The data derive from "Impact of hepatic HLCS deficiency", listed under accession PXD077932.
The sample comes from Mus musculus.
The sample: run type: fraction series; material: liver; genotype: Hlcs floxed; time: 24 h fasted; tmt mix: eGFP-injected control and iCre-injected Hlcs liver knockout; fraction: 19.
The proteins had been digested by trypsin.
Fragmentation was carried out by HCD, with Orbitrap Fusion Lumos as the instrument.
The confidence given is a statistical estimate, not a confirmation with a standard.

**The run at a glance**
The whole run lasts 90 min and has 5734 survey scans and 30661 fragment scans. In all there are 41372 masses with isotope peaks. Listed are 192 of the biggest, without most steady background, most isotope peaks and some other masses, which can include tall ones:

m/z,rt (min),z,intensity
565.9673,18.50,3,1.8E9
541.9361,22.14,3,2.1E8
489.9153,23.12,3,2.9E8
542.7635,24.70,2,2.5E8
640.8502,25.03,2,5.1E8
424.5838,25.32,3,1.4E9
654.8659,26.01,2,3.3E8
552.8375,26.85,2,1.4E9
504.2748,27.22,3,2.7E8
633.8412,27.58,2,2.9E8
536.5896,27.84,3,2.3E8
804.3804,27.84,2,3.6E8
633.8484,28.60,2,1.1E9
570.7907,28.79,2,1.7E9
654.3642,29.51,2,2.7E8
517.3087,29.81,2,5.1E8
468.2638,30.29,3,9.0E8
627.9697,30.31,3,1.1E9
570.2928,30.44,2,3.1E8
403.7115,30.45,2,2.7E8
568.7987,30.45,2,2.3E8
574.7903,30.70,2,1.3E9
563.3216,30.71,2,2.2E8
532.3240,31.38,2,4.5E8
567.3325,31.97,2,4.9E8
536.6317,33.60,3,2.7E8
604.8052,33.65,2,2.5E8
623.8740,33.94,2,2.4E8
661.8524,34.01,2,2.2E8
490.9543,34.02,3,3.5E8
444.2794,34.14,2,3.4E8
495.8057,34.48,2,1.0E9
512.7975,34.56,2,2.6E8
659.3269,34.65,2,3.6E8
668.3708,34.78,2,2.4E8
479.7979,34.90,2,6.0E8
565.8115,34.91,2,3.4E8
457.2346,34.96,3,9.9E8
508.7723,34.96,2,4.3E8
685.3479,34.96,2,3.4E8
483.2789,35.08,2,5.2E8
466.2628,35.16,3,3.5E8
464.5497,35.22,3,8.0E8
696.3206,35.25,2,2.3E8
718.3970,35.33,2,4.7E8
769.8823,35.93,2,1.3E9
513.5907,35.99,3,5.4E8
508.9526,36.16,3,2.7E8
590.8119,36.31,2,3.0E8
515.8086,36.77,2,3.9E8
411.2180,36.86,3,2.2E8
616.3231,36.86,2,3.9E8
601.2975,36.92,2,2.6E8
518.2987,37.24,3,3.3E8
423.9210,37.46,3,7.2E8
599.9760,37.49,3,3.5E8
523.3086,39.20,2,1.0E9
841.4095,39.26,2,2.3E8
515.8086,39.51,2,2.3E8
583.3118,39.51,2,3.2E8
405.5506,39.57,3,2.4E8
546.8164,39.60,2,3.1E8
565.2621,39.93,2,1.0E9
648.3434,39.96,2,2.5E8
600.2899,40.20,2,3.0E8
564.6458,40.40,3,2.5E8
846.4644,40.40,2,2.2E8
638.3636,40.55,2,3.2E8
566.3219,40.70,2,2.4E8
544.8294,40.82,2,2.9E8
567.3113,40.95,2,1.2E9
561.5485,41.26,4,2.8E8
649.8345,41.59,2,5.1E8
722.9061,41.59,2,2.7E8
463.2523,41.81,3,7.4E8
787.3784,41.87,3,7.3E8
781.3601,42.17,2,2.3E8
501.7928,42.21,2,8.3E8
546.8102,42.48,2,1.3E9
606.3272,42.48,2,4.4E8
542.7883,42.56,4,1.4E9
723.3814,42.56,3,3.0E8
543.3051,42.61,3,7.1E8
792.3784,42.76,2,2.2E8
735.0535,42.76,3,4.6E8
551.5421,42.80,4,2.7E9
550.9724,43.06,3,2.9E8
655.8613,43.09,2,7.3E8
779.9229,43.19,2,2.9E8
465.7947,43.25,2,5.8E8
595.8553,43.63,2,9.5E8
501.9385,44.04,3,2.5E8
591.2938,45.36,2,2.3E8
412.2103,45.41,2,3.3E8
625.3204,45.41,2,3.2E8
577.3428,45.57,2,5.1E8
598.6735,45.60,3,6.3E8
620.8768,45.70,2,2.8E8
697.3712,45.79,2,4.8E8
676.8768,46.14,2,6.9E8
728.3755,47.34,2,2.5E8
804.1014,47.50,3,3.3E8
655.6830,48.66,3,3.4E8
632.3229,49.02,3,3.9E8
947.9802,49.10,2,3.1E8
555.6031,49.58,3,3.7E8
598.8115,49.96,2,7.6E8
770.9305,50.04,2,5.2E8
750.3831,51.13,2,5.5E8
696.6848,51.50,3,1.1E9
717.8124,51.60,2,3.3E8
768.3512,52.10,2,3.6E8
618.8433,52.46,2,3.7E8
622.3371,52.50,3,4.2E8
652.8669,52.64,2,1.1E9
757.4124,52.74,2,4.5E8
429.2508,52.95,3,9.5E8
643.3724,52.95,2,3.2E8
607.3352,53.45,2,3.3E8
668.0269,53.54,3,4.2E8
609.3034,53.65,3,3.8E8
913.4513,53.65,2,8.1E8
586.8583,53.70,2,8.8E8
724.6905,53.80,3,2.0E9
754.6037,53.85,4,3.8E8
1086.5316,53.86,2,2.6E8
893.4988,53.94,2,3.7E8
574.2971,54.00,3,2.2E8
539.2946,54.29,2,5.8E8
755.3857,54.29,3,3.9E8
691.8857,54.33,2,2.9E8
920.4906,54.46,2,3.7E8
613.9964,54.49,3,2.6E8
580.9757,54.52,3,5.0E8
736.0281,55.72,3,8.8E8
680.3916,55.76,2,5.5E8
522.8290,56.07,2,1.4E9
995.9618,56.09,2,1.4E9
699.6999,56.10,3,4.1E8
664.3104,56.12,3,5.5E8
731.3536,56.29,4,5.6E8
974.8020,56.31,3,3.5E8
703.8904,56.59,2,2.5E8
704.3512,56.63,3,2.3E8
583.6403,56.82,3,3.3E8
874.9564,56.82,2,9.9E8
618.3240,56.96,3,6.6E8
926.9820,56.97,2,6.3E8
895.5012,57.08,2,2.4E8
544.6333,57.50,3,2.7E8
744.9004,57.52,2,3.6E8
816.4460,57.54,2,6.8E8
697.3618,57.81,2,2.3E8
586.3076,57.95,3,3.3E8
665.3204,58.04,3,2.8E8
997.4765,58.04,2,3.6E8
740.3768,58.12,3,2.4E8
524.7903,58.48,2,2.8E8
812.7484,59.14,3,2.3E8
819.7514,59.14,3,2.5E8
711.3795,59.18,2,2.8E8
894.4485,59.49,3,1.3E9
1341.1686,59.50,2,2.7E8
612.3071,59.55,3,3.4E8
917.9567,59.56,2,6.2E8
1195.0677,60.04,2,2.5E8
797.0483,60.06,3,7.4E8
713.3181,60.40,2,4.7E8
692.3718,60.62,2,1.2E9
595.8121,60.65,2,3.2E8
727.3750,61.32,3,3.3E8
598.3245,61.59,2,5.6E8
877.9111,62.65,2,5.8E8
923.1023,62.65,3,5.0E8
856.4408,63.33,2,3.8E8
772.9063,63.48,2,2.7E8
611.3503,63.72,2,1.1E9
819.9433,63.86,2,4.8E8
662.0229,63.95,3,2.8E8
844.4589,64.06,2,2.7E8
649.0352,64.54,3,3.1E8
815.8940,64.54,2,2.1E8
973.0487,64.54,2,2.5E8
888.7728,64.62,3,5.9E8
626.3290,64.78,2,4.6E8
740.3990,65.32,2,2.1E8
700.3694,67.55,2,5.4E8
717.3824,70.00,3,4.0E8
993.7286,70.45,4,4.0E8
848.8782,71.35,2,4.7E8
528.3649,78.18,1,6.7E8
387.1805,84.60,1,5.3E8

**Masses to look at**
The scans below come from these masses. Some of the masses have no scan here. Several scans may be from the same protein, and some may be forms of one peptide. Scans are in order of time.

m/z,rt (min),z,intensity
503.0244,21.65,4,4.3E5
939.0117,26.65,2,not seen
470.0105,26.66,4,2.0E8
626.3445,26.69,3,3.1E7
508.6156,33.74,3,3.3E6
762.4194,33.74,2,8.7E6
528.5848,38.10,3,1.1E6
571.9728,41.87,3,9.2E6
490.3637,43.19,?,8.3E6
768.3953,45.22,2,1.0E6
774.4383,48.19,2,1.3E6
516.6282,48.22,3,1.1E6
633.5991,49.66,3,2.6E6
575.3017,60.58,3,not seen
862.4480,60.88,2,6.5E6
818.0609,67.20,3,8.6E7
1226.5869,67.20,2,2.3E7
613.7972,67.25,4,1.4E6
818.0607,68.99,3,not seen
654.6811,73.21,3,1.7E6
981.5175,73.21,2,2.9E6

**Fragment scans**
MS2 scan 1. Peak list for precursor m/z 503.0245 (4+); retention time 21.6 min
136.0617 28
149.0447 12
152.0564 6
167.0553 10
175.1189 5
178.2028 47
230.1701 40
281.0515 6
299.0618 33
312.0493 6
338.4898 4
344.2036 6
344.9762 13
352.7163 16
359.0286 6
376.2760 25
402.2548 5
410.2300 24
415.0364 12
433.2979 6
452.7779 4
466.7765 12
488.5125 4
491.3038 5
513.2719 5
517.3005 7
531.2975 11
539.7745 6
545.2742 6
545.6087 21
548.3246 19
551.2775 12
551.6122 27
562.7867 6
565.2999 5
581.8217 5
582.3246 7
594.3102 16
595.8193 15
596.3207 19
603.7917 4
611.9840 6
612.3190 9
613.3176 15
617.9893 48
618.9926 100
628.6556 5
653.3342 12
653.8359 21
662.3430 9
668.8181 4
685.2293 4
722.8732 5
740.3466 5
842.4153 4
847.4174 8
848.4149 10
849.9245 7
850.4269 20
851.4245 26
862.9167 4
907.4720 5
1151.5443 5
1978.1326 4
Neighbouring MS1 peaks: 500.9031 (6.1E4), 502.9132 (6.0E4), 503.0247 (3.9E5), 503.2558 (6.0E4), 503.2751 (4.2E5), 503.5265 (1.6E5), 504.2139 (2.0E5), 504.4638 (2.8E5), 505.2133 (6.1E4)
Peptide candidates:
1. (tmt)-SK(tmt)EEEEDRGDK(tmt) | 99%
Peaks accounted for: {"y1+": 376.28, "y2+": 491.30, "y3+": 548.32, "y4++": 352.72, "y5++": 410.23, "y8++": 603.79, "b3++": 402.25, "b4++": 466.78, "b5++": 531.30, "b6++": 595.82, "b7++": 653.33, "b10+++": 545.27, "y4-NH3++": 344.20, "b8-NH3++": 722.87, "intact tag": 230.17, "b6++ iso1": 596.32}

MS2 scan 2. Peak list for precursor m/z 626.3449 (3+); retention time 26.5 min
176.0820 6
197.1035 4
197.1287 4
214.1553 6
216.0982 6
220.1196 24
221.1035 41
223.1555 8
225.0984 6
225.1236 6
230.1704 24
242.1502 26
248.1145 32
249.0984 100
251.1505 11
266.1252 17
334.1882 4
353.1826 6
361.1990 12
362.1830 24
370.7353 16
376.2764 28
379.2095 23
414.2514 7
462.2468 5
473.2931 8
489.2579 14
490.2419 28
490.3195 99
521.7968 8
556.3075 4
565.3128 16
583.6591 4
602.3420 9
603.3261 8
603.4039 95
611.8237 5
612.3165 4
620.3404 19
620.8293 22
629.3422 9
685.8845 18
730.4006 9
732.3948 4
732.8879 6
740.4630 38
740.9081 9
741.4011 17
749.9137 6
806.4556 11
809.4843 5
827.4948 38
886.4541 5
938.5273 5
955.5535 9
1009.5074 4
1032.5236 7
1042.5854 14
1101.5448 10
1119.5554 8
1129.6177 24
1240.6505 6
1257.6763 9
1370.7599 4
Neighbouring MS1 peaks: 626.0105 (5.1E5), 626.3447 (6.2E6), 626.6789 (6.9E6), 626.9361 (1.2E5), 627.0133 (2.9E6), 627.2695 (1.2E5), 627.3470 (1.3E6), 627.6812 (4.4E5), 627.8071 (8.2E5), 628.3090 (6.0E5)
Peptide candidates:
1. QHLQIQSSQSHLNK(tmt) | 99%
Peaks accounted for: {"y1+": 376.28, "y2+": 490.32, "y3+": 603.40, "y4+": 740.46, "y4++": 370.74, "y5+": 827.49, "y5++": 414.25, "y6+": 955.55, "y7+": 1042.59, "y7++": 521.80, "y8+": 1129.62, "y8++": 565.31, "y9+": 1257.68, "y9++": 629.34, "y10+": 1370.76, "y10++": 685.88, "y11++": 749.91, "y12++": 806.46, "y13+++": 583.66, "b2+": 266.13, "b3+": 379.21, "y2-NH3+": 473.29, "y5-H2O+": 809.48, "y6-NH3+": 938.53, "y8-H2O++": 556.31, "y9-NH3+": 1240.65, "y9-NH3++": 620.83, "y11-H2O++": 740.91, "y11-NH3++": 741.40, "b2-H2O+": 248.11, "b2-NH3+": 249.10, "b3-H2O+": 361.20, "b3-NH3+": 362.18, "b4-H2O+": 489.26, "b4-NH3+": 490.24, "b5-H2O+": 602.34, "b5-NH3+": 603.33, "b6-H2O+": 730.40, "b9-H2O+": 1032.52, "b10-H2O+": 1119.56, "int SH-CO": 197.10, "int LQ-CO": 214.16, "int QS": 216.10, "int HL-CO": 223.16, "int SH": 225.10, "int LQ": 242.15, "int HL": 251.15, "intact tag": 230.17}

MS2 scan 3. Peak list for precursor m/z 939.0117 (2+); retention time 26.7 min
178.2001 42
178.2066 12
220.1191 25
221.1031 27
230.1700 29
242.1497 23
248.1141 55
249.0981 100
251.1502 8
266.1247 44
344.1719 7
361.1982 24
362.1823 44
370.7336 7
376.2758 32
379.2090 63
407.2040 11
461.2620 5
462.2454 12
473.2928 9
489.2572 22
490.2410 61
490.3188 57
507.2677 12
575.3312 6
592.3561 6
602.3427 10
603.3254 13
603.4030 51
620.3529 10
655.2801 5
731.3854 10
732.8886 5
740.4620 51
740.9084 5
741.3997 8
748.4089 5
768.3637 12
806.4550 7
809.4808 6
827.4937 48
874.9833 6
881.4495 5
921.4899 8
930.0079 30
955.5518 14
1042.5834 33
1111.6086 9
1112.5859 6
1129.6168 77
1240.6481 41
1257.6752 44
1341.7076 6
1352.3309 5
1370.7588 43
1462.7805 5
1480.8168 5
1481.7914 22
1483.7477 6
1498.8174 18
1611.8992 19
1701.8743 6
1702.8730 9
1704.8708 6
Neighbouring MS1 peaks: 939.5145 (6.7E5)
Same neutral mass as scan 2, in a different charge state and at about the same time. Recurring here: scan 2's y4+, y5+, y6+, y7+, y8+, y9+, y10+ and y12++.
Peptide candidates:
1. QHLQIQSSQSHLNK(tmt) | 99%
Peaks accounted for: {"y1+": 376.28, "y2+": 490.32, "y3+": 603.40, "y4+": 740.46, "y5+": 827.49, "y6+": 955.55, "y7+": 1042.58, "y8+": 1129.62, "y9+": 1257.68, "y10+": 1370.76, "y11+": 1498.82, "y12+": 1611.90, "y12++": 806.46, "y13++": 874.98, "b2+": 266.12, "b3+": 379.21, "b4+": 507.27, "b5+": 620.35, "b6+": 748.41, "y2-NH3+": 473.29, "y5-H2O+": 809.48, "y8-H2O+": 1111.61, "y8-NH3+": 1112.59, "y9-NH3+": 1240.65, "y11-H2O+": 1480.82, "y11-NH3+": 1481.79, "y11-H2O++": 740.91, "y11-NH3++": 741.40, "b2-H2O+": 248.11, "b2-NH3+": 249.10, "b3-H2O+": 361.20, "b3-NH3+": 362.18, "b4-H2O+": 489.26, "b4-NH3+": 490.24, "b5-H2O+": 602.34, "b5-NH3+": 603.33, "b6-NH3+": 731.39, "b13-H2O+": 1483.75, "a5+": 592.36, "precursor-H2O++": 930.01, "int LQ": 242.15, "int HL": 251.15, "intact tag": 230.17}

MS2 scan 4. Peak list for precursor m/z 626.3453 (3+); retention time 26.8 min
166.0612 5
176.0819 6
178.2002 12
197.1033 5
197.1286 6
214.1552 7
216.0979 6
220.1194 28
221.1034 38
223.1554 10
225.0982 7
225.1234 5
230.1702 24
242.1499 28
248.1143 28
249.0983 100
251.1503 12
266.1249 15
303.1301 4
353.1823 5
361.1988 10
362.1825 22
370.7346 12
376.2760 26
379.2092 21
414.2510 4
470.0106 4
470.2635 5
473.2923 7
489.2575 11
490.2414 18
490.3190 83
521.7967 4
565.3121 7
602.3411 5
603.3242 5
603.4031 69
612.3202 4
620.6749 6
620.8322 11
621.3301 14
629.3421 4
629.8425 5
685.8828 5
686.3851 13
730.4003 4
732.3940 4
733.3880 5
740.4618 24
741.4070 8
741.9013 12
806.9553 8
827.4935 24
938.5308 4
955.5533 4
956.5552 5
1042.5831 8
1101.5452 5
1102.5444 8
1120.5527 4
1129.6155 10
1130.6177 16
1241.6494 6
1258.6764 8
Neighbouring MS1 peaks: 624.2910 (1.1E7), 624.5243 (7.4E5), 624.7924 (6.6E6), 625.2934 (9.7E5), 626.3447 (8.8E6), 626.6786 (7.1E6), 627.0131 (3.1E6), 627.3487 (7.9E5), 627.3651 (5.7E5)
The same precursor as scan 2 and at about the same time. The peaks in common include scan 2's y5++, y6+, y7+, y7++, y8+, y8++, y9++ and y10++.
Peptide candidates:
1. QHLQIQSSQSHLNK(tmt) | 99%
Peaks accounted for: {"y1+": 376.28, "y2+": 490.32, "y3+": 603.40, "y4+": 740.46, "y4++": 370.73, "y5+": 827.49, "y5++": 414.25, "y6+": 955.55, "y7+": 1042.58, "y7++": 521.80, "y8+": 1129.62, "y8++": 565.31, "y9++": 629.34, "y10++": 685.88, "b2+": 266.12, "b3+": 379.21, "y2-NH3+": 473.29, "y6-NH3+": 938.53, "y9-NH3++": 620.83, "b2-H2O+": 248.11, "b2-NH3+": 249.10, "b3-H2O+": 361.20, "b3-NH3+": 362.18, "b4-H2O+": 489.26, "b4-NH3+": 490.24, "b5-H2O+": 602.34, "b5-NH3+": 603.32, "b6-H2O+": 730.40, "precursor-NH3+++": 620.67, "int SH-CO": 197.10, "int LQ-CO": 214.16, "int QS": 216.10, "int HL-CO": 223.16, "int SH": 225.10, "int LQ": 242.15, "int HL": 251.15, "int QSS": 303.13, "intact tag": 230.17, "y9-NH3++ iso1": 621.33, "y9++ iso1": 629.84}

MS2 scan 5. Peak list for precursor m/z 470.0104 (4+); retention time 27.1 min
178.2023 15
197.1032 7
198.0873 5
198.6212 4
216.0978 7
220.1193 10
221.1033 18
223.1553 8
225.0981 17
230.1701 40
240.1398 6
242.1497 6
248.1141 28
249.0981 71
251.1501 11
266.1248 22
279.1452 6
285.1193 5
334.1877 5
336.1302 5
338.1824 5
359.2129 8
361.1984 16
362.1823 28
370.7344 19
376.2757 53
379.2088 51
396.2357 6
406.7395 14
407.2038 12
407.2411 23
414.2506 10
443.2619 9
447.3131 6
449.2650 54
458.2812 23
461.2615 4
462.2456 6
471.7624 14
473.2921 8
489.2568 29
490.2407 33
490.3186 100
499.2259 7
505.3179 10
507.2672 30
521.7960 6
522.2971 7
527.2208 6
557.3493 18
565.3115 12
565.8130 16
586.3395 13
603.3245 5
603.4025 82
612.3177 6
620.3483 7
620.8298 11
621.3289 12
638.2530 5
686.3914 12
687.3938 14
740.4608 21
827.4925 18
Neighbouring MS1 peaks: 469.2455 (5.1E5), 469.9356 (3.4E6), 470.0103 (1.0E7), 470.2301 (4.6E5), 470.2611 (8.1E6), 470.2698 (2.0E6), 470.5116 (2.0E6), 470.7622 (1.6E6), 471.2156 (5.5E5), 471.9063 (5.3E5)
Same neutral mass as scan 2, at another charge. The peaks in common include scan 2's y2+, y3+, y4+, y4++, y5+, y5++, y7++ and y8++.
Peptide candidates:
1. QHLQIQSSQSHLNK(tmt) | 99%
Peaks accounted for: {"y1+": 376.28, "y2+": 490.32, "y3+": 603.40, "y4+": 740.46, "y4++": 370.73, "y5+": 827.49, "y5++": 414.25, "y7++": 521.80, "y8++": 565.31, "b2+": 266.12, "b3+": 379.21, "b4+": 507.27, "b5+": 620.35, "y2-NH3+": 473.29, "y9-NH3++": 620.83, "b2-H2O+": 248.11, "b2-NH3+": 249.10, "b3-H2O+": 361.20, "b3-NH3+": 362.18, "b4-H2O+": 489.26, "b4-NH3+": 490.24, "b5-NH3+": 603.32, "int SH-CO": 197.10, "int QS-H2O": 198.09, "int QS": 216.10, "int HL-CO": 223.16, "int SH": 225.10, "int LQ": 242.15, "int HL": 251.15, "int SHL": 338.18, "intact tag": 230.17, "y7++ iso1": 522.30, "y8++ iso1": 565.81, "y9-NH3++ iso1": 621.33}

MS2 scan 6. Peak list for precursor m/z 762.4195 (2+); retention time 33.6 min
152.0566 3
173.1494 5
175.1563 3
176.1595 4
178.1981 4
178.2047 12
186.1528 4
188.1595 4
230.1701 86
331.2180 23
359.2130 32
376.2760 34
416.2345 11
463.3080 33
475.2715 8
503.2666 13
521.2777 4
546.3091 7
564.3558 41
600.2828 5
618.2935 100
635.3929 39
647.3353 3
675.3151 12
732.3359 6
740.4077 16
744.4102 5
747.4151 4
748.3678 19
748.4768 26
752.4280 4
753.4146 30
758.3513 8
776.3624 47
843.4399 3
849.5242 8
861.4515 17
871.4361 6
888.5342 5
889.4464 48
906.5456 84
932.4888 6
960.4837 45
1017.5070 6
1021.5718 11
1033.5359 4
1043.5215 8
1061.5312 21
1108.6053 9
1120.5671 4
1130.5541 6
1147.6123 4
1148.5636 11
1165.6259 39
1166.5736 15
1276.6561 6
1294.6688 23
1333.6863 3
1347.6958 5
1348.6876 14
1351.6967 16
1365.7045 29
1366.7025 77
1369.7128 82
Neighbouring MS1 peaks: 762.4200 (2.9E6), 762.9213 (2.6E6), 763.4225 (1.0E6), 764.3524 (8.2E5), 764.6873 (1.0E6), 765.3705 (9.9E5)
Peptide candidates:
1. (tmt)-EGSDGTLATSK(tmt) | 99%
Peaks accounted for: {"y1+": 376.28, "y2+": 463.31, "y3+": 564.36, "y4+": 635.39, "y5+": 748.48, "y6+": 849.52, "y7+": 906.55, "y8+": 1021.57, "y9+": 1108.61, "y10+": 1165.63, "b1+": 359.21, "b2+": 416.23, "b3+": 503.27, "b4+": 618.29, "b5+": 675.32, "b6+": 776.36, "b7+": 889.45, "b8+": 960.48, "b9+": 1061.53, "b10+": 1148.56, "y7-H2O+": 888.53, "y10-H2O+": 1147.61, "b4-H2O+": 600.28, "b6-H2O+": 758.35, "b7-H2O+": 871.44, "b9-H2O+": 1043.52, "b10-H2O+": 1130.55, "a1+": 331.22, "a3+": 475.27, "a6+": 748.37, "a7+": 861.45, "a8+": 932.49, "a9+": 1033.54, "a10+": 1120.57, "precursor-H2O++": 753.41, "intact tag": 230.17}

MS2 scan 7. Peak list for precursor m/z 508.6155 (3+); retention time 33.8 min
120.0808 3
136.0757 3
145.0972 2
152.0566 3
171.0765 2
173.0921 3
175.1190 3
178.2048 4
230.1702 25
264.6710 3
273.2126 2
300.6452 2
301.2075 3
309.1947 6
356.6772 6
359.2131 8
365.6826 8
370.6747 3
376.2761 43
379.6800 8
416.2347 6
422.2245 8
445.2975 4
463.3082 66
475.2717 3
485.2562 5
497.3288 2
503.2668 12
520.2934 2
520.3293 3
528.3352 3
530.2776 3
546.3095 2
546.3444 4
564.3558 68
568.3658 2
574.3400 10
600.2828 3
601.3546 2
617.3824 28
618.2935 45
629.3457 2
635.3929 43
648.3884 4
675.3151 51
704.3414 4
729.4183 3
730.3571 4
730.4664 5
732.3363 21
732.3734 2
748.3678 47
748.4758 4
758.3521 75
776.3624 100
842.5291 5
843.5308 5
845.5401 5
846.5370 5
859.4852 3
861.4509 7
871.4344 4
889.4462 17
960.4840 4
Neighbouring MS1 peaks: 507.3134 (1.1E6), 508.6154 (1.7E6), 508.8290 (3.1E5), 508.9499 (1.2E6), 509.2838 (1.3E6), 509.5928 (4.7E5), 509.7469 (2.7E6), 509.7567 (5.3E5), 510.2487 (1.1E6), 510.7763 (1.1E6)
The same neutral mass as scan 6, at another charge and at about the same time. Shared peaks include that scan's b6+, b7+, b8+, y1+, y2+, y3+, y4+ and y5+.
Peptide candidates:
1. (tmt)-EGSDGTLATSK(tmt) | 99%
Peaks accounted for: {"y1+": 376.28, "y2+": 463.31, "y3+": 564.36, "y4+": 635.39, "y5+": 748.48, "b1+": 359.21, "b2+": 416.23, "b3+": 503.27, "b4+": 618.29, "b5+": 675.32, "b6+": 776.36, "b7+": 889.45, "b8+": 960.48, "y2-H2O+": 445.30, "y3-H2O+": 546.34, "y4-H2O+": 617.38, "y4-H2O++": 309.19, "y5-H2O+": 730.47, "b3-H2O+": 485.26, "b4-H2O+": 600.28, "b6-H2O+": 758.35, "b7-H2O+": 871.43, "a3+": 475.27, "a6+": 748.37, "a7+": 861.45, "int AT-CO": 145.10, "int AT": 173.09, "intact tag": 230.17}

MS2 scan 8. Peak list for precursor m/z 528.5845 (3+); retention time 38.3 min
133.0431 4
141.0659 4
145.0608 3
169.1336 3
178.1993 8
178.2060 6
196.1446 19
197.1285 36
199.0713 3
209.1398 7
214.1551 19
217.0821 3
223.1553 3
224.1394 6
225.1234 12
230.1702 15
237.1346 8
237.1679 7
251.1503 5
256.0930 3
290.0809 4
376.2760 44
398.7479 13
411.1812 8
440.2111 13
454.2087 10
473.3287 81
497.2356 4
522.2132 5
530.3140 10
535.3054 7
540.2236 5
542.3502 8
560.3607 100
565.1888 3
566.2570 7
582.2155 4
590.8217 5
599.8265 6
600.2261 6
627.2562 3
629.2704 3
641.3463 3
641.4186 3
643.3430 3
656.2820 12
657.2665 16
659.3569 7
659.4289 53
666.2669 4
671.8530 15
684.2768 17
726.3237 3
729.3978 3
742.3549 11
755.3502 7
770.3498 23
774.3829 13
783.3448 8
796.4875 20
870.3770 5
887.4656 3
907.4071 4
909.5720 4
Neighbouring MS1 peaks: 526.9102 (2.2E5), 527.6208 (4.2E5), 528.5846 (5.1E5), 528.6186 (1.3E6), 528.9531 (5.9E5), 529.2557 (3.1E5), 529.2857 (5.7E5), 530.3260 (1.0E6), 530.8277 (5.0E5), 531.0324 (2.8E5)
Peptide candidates: not identified

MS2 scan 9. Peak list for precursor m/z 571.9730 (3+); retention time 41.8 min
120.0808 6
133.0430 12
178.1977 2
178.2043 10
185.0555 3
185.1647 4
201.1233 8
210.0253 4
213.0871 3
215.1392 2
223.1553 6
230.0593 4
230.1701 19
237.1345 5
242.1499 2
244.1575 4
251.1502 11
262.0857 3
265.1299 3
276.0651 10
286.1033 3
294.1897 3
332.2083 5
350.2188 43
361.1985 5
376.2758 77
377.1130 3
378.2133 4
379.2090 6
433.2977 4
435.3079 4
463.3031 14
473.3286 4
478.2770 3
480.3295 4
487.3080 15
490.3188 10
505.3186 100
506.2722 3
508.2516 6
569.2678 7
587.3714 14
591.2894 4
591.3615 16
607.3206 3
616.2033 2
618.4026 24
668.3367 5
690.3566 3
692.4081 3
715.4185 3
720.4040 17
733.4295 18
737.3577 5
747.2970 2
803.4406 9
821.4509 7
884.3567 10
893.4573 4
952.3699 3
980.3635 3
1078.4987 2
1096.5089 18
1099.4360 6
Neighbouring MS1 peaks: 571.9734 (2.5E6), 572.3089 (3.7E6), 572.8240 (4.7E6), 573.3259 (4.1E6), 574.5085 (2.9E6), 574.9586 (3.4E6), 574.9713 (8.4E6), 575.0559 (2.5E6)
Peptide candidates:
1. IVHLQETC(cam)DLEK(tmt) | 99%
Peaks accounted for: {"y1+": 376.28, "y2+": 505.32, "y3+": 618.40, "y4+": 733.43, "y5+": 893.46, "b3+": 350.22, "b4+": 463.30, "b5+": 591.36, "b6+": 720.40, "b7+": 821.45, "b9+": 1096.51, "y2-H2O+": 487.31, "y2-H2O++": 244.16, "y4-H2O+": 715.42, "b3-H2O+": 332.21, "b7-H2O+": 803.44, "b9-H2O+": 1078.50, "a2+": 185.16, "a4+": 435.31, "a6+": 692.41, "int HL-CO": 223.16, "int VH": 237.13, "int LQ": 242.15, "int HL": 251.15, "int TC(cam)": 262.09, "int C(cam)D": 276.07, "int TC(cam)D": 377.11, "int HLQ": 379.21, "int VHLQ": 478.28, "int HLQE": 508.25, "Imm-C(cam)": 133.04, "intact tag": 230.17}

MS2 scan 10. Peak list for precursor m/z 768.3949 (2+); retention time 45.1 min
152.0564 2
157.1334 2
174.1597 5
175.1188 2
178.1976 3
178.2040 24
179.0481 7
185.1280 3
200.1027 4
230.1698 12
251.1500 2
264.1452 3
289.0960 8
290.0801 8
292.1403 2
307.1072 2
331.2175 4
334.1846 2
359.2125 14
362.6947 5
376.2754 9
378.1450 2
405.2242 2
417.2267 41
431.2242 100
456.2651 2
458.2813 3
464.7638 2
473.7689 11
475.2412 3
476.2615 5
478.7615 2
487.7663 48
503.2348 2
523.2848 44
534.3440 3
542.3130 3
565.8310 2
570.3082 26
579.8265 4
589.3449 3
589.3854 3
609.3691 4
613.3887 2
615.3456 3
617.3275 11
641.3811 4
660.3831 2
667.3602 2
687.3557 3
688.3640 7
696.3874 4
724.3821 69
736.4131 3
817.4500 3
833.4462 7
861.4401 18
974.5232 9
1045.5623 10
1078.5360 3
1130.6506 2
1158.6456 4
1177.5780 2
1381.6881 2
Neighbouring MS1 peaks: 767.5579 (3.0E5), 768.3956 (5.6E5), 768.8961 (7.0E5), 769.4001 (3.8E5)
Peptide candidates:
1. (tmt)-EPNPGHLAIAQC(cam) | 99%
Peaks accounted for: {"y1+": 179.05, "y2+": 307.11, "y3+": 378.15, "y11+": 1177.58, "b1+": 359.21, "b2+": 456.27, "b3+": 570.31, "b4+": 667.36, "b5+": 724.38, "b6+": 861.44, "b6++": 431.22, "b7+": 974.52, "b7++": 487.77, "b8+": 1045.56, "b8++": 523.28, "b9+": 1158.65, "b9++": 579.83, "b10++": 615.35, "y2-H2O+": 289.10, "y2-NH3+": 290.08, "b7-H2O++": 478.76, "a1+": 331.22, "a3+": 542.31, "a5+": 696.39, "a6+": 833.45, "a9+": 1130.65, "int LA-CO": 157.13, "int LA": 185.13, "int AQ": 200.10, "int HL": 251.15, "int PGH": 292.14, "int PGHL": 405.22, "int PGHLA": 476.26, "int PNPGH": 503.23, "int PGHLAI": 589.34, "intact tag": 230.17}

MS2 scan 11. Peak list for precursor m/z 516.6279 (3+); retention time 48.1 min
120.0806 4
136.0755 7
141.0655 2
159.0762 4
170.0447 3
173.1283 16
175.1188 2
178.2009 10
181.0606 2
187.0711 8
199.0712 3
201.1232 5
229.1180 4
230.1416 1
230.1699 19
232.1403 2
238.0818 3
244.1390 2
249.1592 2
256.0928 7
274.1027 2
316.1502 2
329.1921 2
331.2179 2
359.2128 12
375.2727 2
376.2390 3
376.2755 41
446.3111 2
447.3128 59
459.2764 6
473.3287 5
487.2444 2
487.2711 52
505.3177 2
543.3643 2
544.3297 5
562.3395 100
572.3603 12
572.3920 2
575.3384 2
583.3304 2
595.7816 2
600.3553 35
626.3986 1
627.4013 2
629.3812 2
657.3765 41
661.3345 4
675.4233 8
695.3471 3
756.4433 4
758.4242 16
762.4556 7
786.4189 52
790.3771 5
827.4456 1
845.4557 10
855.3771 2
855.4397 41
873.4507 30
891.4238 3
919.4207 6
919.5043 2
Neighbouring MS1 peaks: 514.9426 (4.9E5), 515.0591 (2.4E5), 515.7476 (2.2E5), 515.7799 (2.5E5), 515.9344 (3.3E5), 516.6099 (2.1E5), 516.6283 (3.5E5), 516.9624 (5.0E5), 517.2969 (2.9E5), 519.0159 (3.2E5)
Peptide candidates:
1. (tmt)-EQLGESIDAK(tmt) | 99%
Peaks accounted for: {"y1+": 376.28, "y2+": 447.31, "y3+": 562.34, "y4+": 675.42, "y5+": 762.46, "b1+": 359.21, "b2+": 487.27, "b3+": 600.36, "b4+": 657.38, "b5+": 786.42, "b6+": 873.45, "y3-H2O+": 544.33, "b3-NH3+": 583.33, "b6-H2O+": 855.44, "a1+": 331.22, "a2+": 459.28, "a3+": 572.36, "a4+": 629.38, "a5+": 758.42, "a6+": 845.46, "int GE-CO": 159.08, "int SI-CO": 173.13, "int GE": 187.07, "int SI": 201.12, "int ID": 229.12, "int GES-H2O": 256.09, "int GES": 274.10, "int SID": 316.15, "intact tag": 230.17}

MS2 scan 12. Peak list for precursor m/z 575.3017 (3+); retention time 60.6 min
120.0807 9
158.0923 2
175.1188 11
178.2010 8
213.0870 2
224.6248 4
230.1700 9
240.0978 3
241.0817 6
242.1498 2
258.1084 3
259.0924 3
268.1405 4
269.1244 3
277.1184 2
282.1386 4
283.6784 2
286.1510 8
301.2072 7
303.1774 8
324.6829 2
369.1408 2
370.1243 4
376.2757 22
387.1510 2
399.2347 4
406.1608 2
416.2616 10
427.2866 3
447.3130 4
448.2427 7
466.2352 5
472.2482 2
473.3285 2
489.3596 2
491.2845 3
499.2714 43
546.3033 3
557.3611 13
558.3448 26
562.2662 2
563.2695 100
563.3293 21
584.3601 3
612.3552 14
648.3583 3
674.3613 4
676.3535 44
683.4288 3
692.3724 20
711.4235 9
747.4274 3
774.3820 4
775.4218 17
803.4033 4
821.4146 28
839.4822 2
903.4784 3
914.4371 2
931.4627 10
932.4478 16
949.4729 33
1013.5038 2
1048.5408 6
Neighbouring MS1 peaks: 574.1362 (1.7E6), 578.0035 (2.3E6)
Peptide candidates:
1. (tmt)-AM(ox)DLVQEEFLQR | 99%
Peaks accounted for: {"y1+": 175.12, "y2+": 303.18, "y3+": 416.26, "y4+": 563.33, "y5+": 692.37, "y6+": 821.41, "y7+": 949.47, "y8+": 1048.54, "b1+": 301.21, "b2+": 448.24, "b3+": 563.27, "b4+": 676.35, "b5+": 775.42, "b6+": 903.48, "y1-NH3+": 158.09, "y2-NH3+": 286.15, "y3-NH3+": 399.23, "y4-NH3+": 546.30, "y5-H2O+": 674.36, "y6-H2O+": 803.40, "y7-H2O+": 931.46, "y7-NH3+": 932.45, "y7-H2O++": 466.24, "b3-CH4SO+": 499.27, "b4-CH4SO+": 612.36, "b5-CH4SO+": 711.42, "b6-CH4SO+": 839.48, "a4+": 648.36, "a5+": 747.43, "int QE-H2O": 240.10, "int EE-H2O": 241.08, "int LQ": 242.15, "int QE": 258.11, "int EE": 259.09, "int EF": 277.12, "int QEE-H2O": 369.14, "int QEE": 387.15, "int EEF": 406.16, "Imm-F": 120.08, "intact tag": 230.17}

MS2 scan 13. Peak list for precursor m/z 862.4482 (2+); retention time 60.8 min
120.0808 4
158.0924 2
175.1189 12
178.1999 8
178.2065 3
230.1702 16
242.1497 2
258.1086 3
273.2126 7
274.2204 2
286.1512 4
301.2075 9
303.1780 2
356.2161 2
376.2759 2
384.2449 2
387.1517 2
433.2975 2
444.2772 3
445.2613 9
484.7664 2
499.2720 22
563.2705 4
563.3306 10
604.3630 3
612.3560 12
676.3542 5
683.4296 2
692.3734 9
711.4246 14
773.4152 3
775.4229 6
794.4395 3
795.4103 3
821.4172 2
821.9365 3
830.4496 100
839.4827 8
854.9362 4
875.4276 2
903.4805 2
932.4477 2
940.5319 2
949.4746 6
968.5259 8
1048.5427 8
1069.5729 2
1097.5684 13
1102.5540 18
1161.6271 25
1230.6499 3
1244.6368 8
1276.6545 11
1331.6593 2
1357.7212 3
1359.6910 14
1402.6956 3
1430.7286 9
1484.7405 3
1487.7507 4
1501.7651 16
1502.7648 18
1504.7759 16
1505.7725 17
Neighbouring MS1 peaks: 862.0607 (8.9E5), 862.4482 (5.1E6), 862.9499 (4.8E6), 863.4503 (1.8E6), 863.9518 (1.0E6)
The same neutral mass as scan 12, in a different charge state and at about the same time. Recurring here: that scan's b6+, y1+, y2+, y4+, y5+, y6+, y7+ and y8+.
Peptide candidates:
1. (tmt)-AM(ox)DLVQEEFLQR | 99%
Peaks accounted for: {"y1+": 175.12, "y2+": 303.18, "y4+": 563.33, "y5+": 692.37, "y6+": 821.42, "y7+": 949.47, "y8+": 1048.54, "y9+": 1161.63, "y10+": 1276.65, "b1+": 301.21, "b3+": 563.27, "b4+": 676.35, "b5+": 775.42, "b6+": 903.48, "y1-NH3+": 158.09, "y2-NH3+": 286.15, "y7-NH3+": 932.45, "y11-CH4SO+": 1359.69, "b2-CH4SO+": 384.24, "b3-CH4SO+": 499.27, "b4-CH4SO+": 612.36, "b5-CH4SO+": 711.42, "b6-CH4SO+": 839.48, "b7-CH4SO+": 968.53, "b8-CH4SO+": 1097.57, "b9-CH4SO+": 1244.64, "b10-CH4SO+": 1357.72, "a1+": 273.21, "precursor-CH4SO++": 830.45, "int QEE": 387.15, "Imm-F": 120.08, "intact tag": 230.17}

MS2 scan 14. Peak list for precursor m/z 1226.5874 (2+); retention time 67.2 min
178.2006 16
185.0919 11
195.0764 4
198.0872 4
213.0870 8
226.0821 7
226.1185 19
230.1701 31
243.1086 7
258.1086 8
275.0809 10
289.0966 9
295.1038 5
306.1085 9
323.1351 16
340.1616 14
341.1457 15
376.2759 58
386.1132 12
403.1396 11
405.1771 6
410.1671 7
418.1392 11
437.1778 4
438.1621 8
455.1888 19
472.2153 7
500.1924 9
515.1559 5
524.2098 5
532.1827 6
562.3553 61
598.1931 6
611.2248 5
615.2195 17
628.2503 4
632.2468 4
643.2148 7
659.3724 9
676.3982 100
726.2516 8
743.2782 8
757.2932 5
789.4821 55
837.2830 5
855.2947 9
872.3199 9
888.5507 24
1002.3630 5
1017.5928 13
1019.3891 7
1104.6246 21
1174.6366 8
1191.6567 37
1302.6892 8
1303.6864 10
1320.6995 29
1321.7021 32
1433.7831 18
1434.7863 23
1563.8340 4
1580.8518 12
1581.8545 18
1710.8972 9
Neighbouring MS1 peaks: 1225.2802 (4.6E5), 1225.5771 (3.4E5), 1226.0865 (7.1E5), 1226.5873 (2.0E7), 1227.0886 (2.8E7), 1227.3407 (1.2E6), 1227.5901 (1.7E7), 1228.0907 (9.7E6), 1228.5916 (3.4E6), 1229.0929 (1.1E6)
Peptide candidates:
1. DPQNC(cam)QEFLESSEVINWK(tmt) | 99%
Peaks accounted for: {"y1+": 376.28, "y2+": 562.36, "y3+": 676.40, "y4+": 789.48, "y5+": 888.55, "y6+": 1017.59, "y7+": 1104.62, "y8+": 1191.66, "y9+": 1320.70, "y10+": 1433.78, "y11+": 1580.85, "b2+": 213.09, "b3+": 341.15, "b4+": 455.19, "b5+": 615.22, "b6+": 743.28, "b7+": 872.32, "b8+": 1019.39, "y3-NH3+": 659.37, "y8-NH3+": 1174.64, "y9-H2O+": 1302.69, "y11-NH3+": 1563.83, "b2-H2O+": 195.08, "b3-H2O+": 323.14, "b4-H2O+": 437.18, "b4-NH3+": 438.16, "b5-NH3+": 598.19, "b6-NH3+": 726.25, "b7-NH3+": 855.29, "b8-NH3+": 1002.36, "a2+": 185.09, "int PQ": 226.12, "int QN": 243.11, "int QE": 258.11, "int NC(cam)": 275.08, "int C(cam)Q": 289.10, "int PQN": 340.16, "int QNC(cam)": 403.14, "int QEF": 405.18, "int C(cam)QE": 418.14, "int PQNC(cam)": 500.19, "int NC(cam)QE": 532.18, "int PQNC(cam)Q": 628.25, "int PQNC(cam)QE": 757.29, "intact tag": 230.17, "y9-H2O+ iso1": 1303.69, "y9+ iso1": 1321.70, "y10+ iso1": 1434.79, "y11+ iso1": 1581.85}

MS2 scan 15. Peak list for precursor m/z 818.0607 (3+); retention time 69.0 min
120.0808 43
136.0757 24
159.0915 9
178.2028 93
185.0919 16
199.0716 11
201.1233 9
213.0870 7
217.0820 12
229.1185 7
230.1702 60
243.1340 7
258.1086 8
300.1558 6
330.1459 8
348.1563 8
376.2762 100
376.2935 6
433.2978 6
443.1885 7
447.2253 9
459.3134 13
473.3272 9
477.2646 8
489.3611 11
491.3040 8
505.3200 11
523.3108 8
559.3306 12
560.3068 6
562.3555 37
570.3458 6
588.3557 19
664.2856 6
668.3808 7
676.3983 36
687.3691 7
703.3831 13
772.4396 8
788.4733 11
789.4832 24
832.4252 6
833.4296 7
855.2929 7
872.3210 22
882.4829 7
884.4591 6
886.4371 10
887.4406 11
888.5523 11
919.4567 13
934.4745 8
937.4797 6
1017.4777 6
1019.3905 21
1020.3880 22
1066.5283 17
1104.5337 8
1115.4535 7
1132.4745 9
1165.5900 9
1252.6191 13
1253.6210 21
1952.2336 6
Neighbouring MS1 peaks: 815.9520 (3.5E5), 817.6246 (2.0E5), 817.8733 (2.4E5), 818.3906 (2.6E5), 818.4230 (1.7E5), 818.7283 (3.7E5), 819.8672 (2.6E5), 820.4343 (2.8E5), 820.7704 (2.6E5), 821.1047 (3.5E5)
Same neutral mass as scan 14, in a different charge state, but 2 min later. The peaks in common include that scan's b2+, b7+, b8+, y1+, y2+, y3+, y4+ and y5+.
Peptide candidates:
1. DPQNC(cam)QEFLESSEVINWK(tmt) | 99%
Peaks accounted for: {"y1+": 376.28, "y2+": 562.36, "y3+": 676.40, "y4+": 789.48, "y5+": 888.55, "b2+": 213.09, "b7+": 872.32, "b8+": 1019.39, "b9+": 1132.47, "b7-NH3+": 855.29, "b9-NH3+": 1115.45, "a2+": 185.09, "Imm-F": 120.08, "Imm-W": 159.09, "intact tag": 230.17, "b8+ iso1": 1020.39}

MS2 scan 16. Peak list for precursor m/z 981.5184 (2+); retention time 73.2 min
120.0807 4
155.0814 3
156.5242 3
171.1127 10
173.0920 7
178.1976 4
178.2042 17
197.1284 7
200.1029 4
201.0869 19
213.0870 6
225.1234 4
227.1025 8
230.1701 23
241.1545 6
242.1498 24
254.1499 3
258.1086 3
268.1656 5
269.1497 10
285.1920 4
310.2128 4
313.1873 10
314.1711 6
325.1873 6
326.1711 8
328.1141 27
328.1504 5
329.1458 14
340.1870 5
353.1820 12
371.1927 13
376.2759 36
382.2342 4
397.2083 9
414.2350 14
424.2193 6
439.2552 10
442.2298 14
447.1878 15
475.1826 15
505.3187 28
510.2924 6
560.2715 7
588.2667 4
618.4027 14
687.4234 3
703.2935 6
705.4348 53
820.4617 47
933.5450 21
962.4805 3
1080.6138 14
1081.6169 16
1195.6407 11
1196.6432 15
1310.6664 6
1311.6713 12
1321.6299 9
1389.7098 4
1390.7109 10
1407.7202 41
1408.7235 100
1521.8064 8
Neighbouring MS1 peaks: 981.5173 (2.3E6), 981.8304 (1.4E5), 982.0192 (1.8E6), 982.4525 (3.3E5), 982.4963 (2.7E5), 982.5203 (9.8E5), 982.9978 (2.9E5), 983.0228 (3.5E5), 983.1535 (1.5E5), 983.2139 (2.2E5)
Peptide candidates:
1. AELGALPDDFIDSLEK(tmt) | 99%
Peaks accounted for: {"y1+": 376.28, "y2+": 505.32, "y3+": 618.40, "y4+": 705.43, "y5+": 820.46, "y6+": 933.55, "y7+": 1080.61, "y8+": 1195.64, "y9+": 1310.67, "y10+": 1407.72, "b2+": 201.09, "b3+": 314.17, "b4+": 371.19, "b5+": 442.23, "y4-H2O+": 687.42, "y10-H2O+": 1389.71, "b4-H2O+": 353.18, "b5-H2O+": 424.22, "a2+": 173.09, "a5+": 414.24, "int LG": 171.11, "int PD": 213.09, "int LGA": 242.15, "int LPD": 326.17, "int PDD": 328.11, "int ALPD": 397.21, "int PDDF": 475.18, "int PDDFI": 588.27, "int PDDFID": 703.29, "Imm-F": 120.08, "intact tag": 230.17, "y7+ iso1": 1081.62, "y8+ iso1": 1196.64}

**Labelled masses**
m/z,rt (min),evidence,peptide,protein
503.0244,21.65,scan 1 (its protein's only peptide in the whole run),(tmt)-SK(tmt)EEEEDRGDK(tmt),Akap7 (rests on one peptide)
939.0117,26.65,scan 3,QHLQIQSSQSHLNK(tmt),Glyat
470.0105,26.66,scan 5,QHLQIQSSQSHLNK(tmt),Glyat
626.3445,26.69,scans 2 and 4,QHLQIQSSQSHLNK(tmt),Glyat
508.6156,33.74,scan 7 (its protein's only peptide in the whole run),(tmt)-EGSDGTLATSK(tmt),Srpra (rests on one peptide)
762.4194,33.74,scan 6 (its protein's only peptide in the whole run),(tmt)-EGSDGTLATSK(tmt),Srpra (rests on one peptide)
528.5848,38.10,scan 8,unknown,-
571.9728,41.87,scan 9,IVHLQETC(cam)DLEK(tmt),Nln
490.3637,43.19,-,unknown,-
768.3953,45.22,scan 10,(tmt)-EPNPGHLAIAQC(cam),Sirt5
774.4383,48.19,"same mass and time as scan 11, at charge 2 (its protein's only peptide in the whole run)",(tmt)-EQLGESIDAK(tmt),Ddx21 (rests on one peptide)
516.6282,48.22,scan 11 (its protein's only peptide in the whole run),(tmt)-EQLGESIDAK(tmt),Ddx21 (rests on one peptide)
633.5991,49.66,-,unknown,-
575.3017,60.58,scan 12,(tmt)-AM(ox)DLVQEEFLQR,Myg1
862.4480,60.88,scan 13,(tmt)-AM(ox)DLVQEEFLQR,Myg1
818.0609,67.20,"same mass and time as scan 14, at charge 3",DPQNC(cam)QEFLESSEVINWK(tmt),Glyat
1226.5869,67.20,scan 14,DPQNC(cam)QEFLESSEVINWK(tmt),Glyat
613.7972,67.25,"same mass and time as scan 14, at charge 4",DPQNC(cam)QEFLESSEVINWK(tmt),Glyat
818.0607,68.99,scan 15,DPQNC(cam)QEFLESSEVINWK(tmt),Glyat
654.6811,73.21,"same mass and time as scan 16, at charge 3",AELGALPDDFIDSLEK(tmt),Nln
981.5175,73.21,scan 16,AELGALPDDFIDSLEK(tmt),Nln

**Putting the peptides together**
- Scans 2, 3, 4, 5, 14 and 15: 2 peptides of Glycine N-acyltransferase (Glyat, Q91XE0). These scans cover residues 82-113 of its 296 residues.
- Scans 9 and 16: 2 peptides of Neurolysin, mitochondrial (Nln, Q91YP2). These scans cover residues 146-157 and 218-233 of its 704 residues.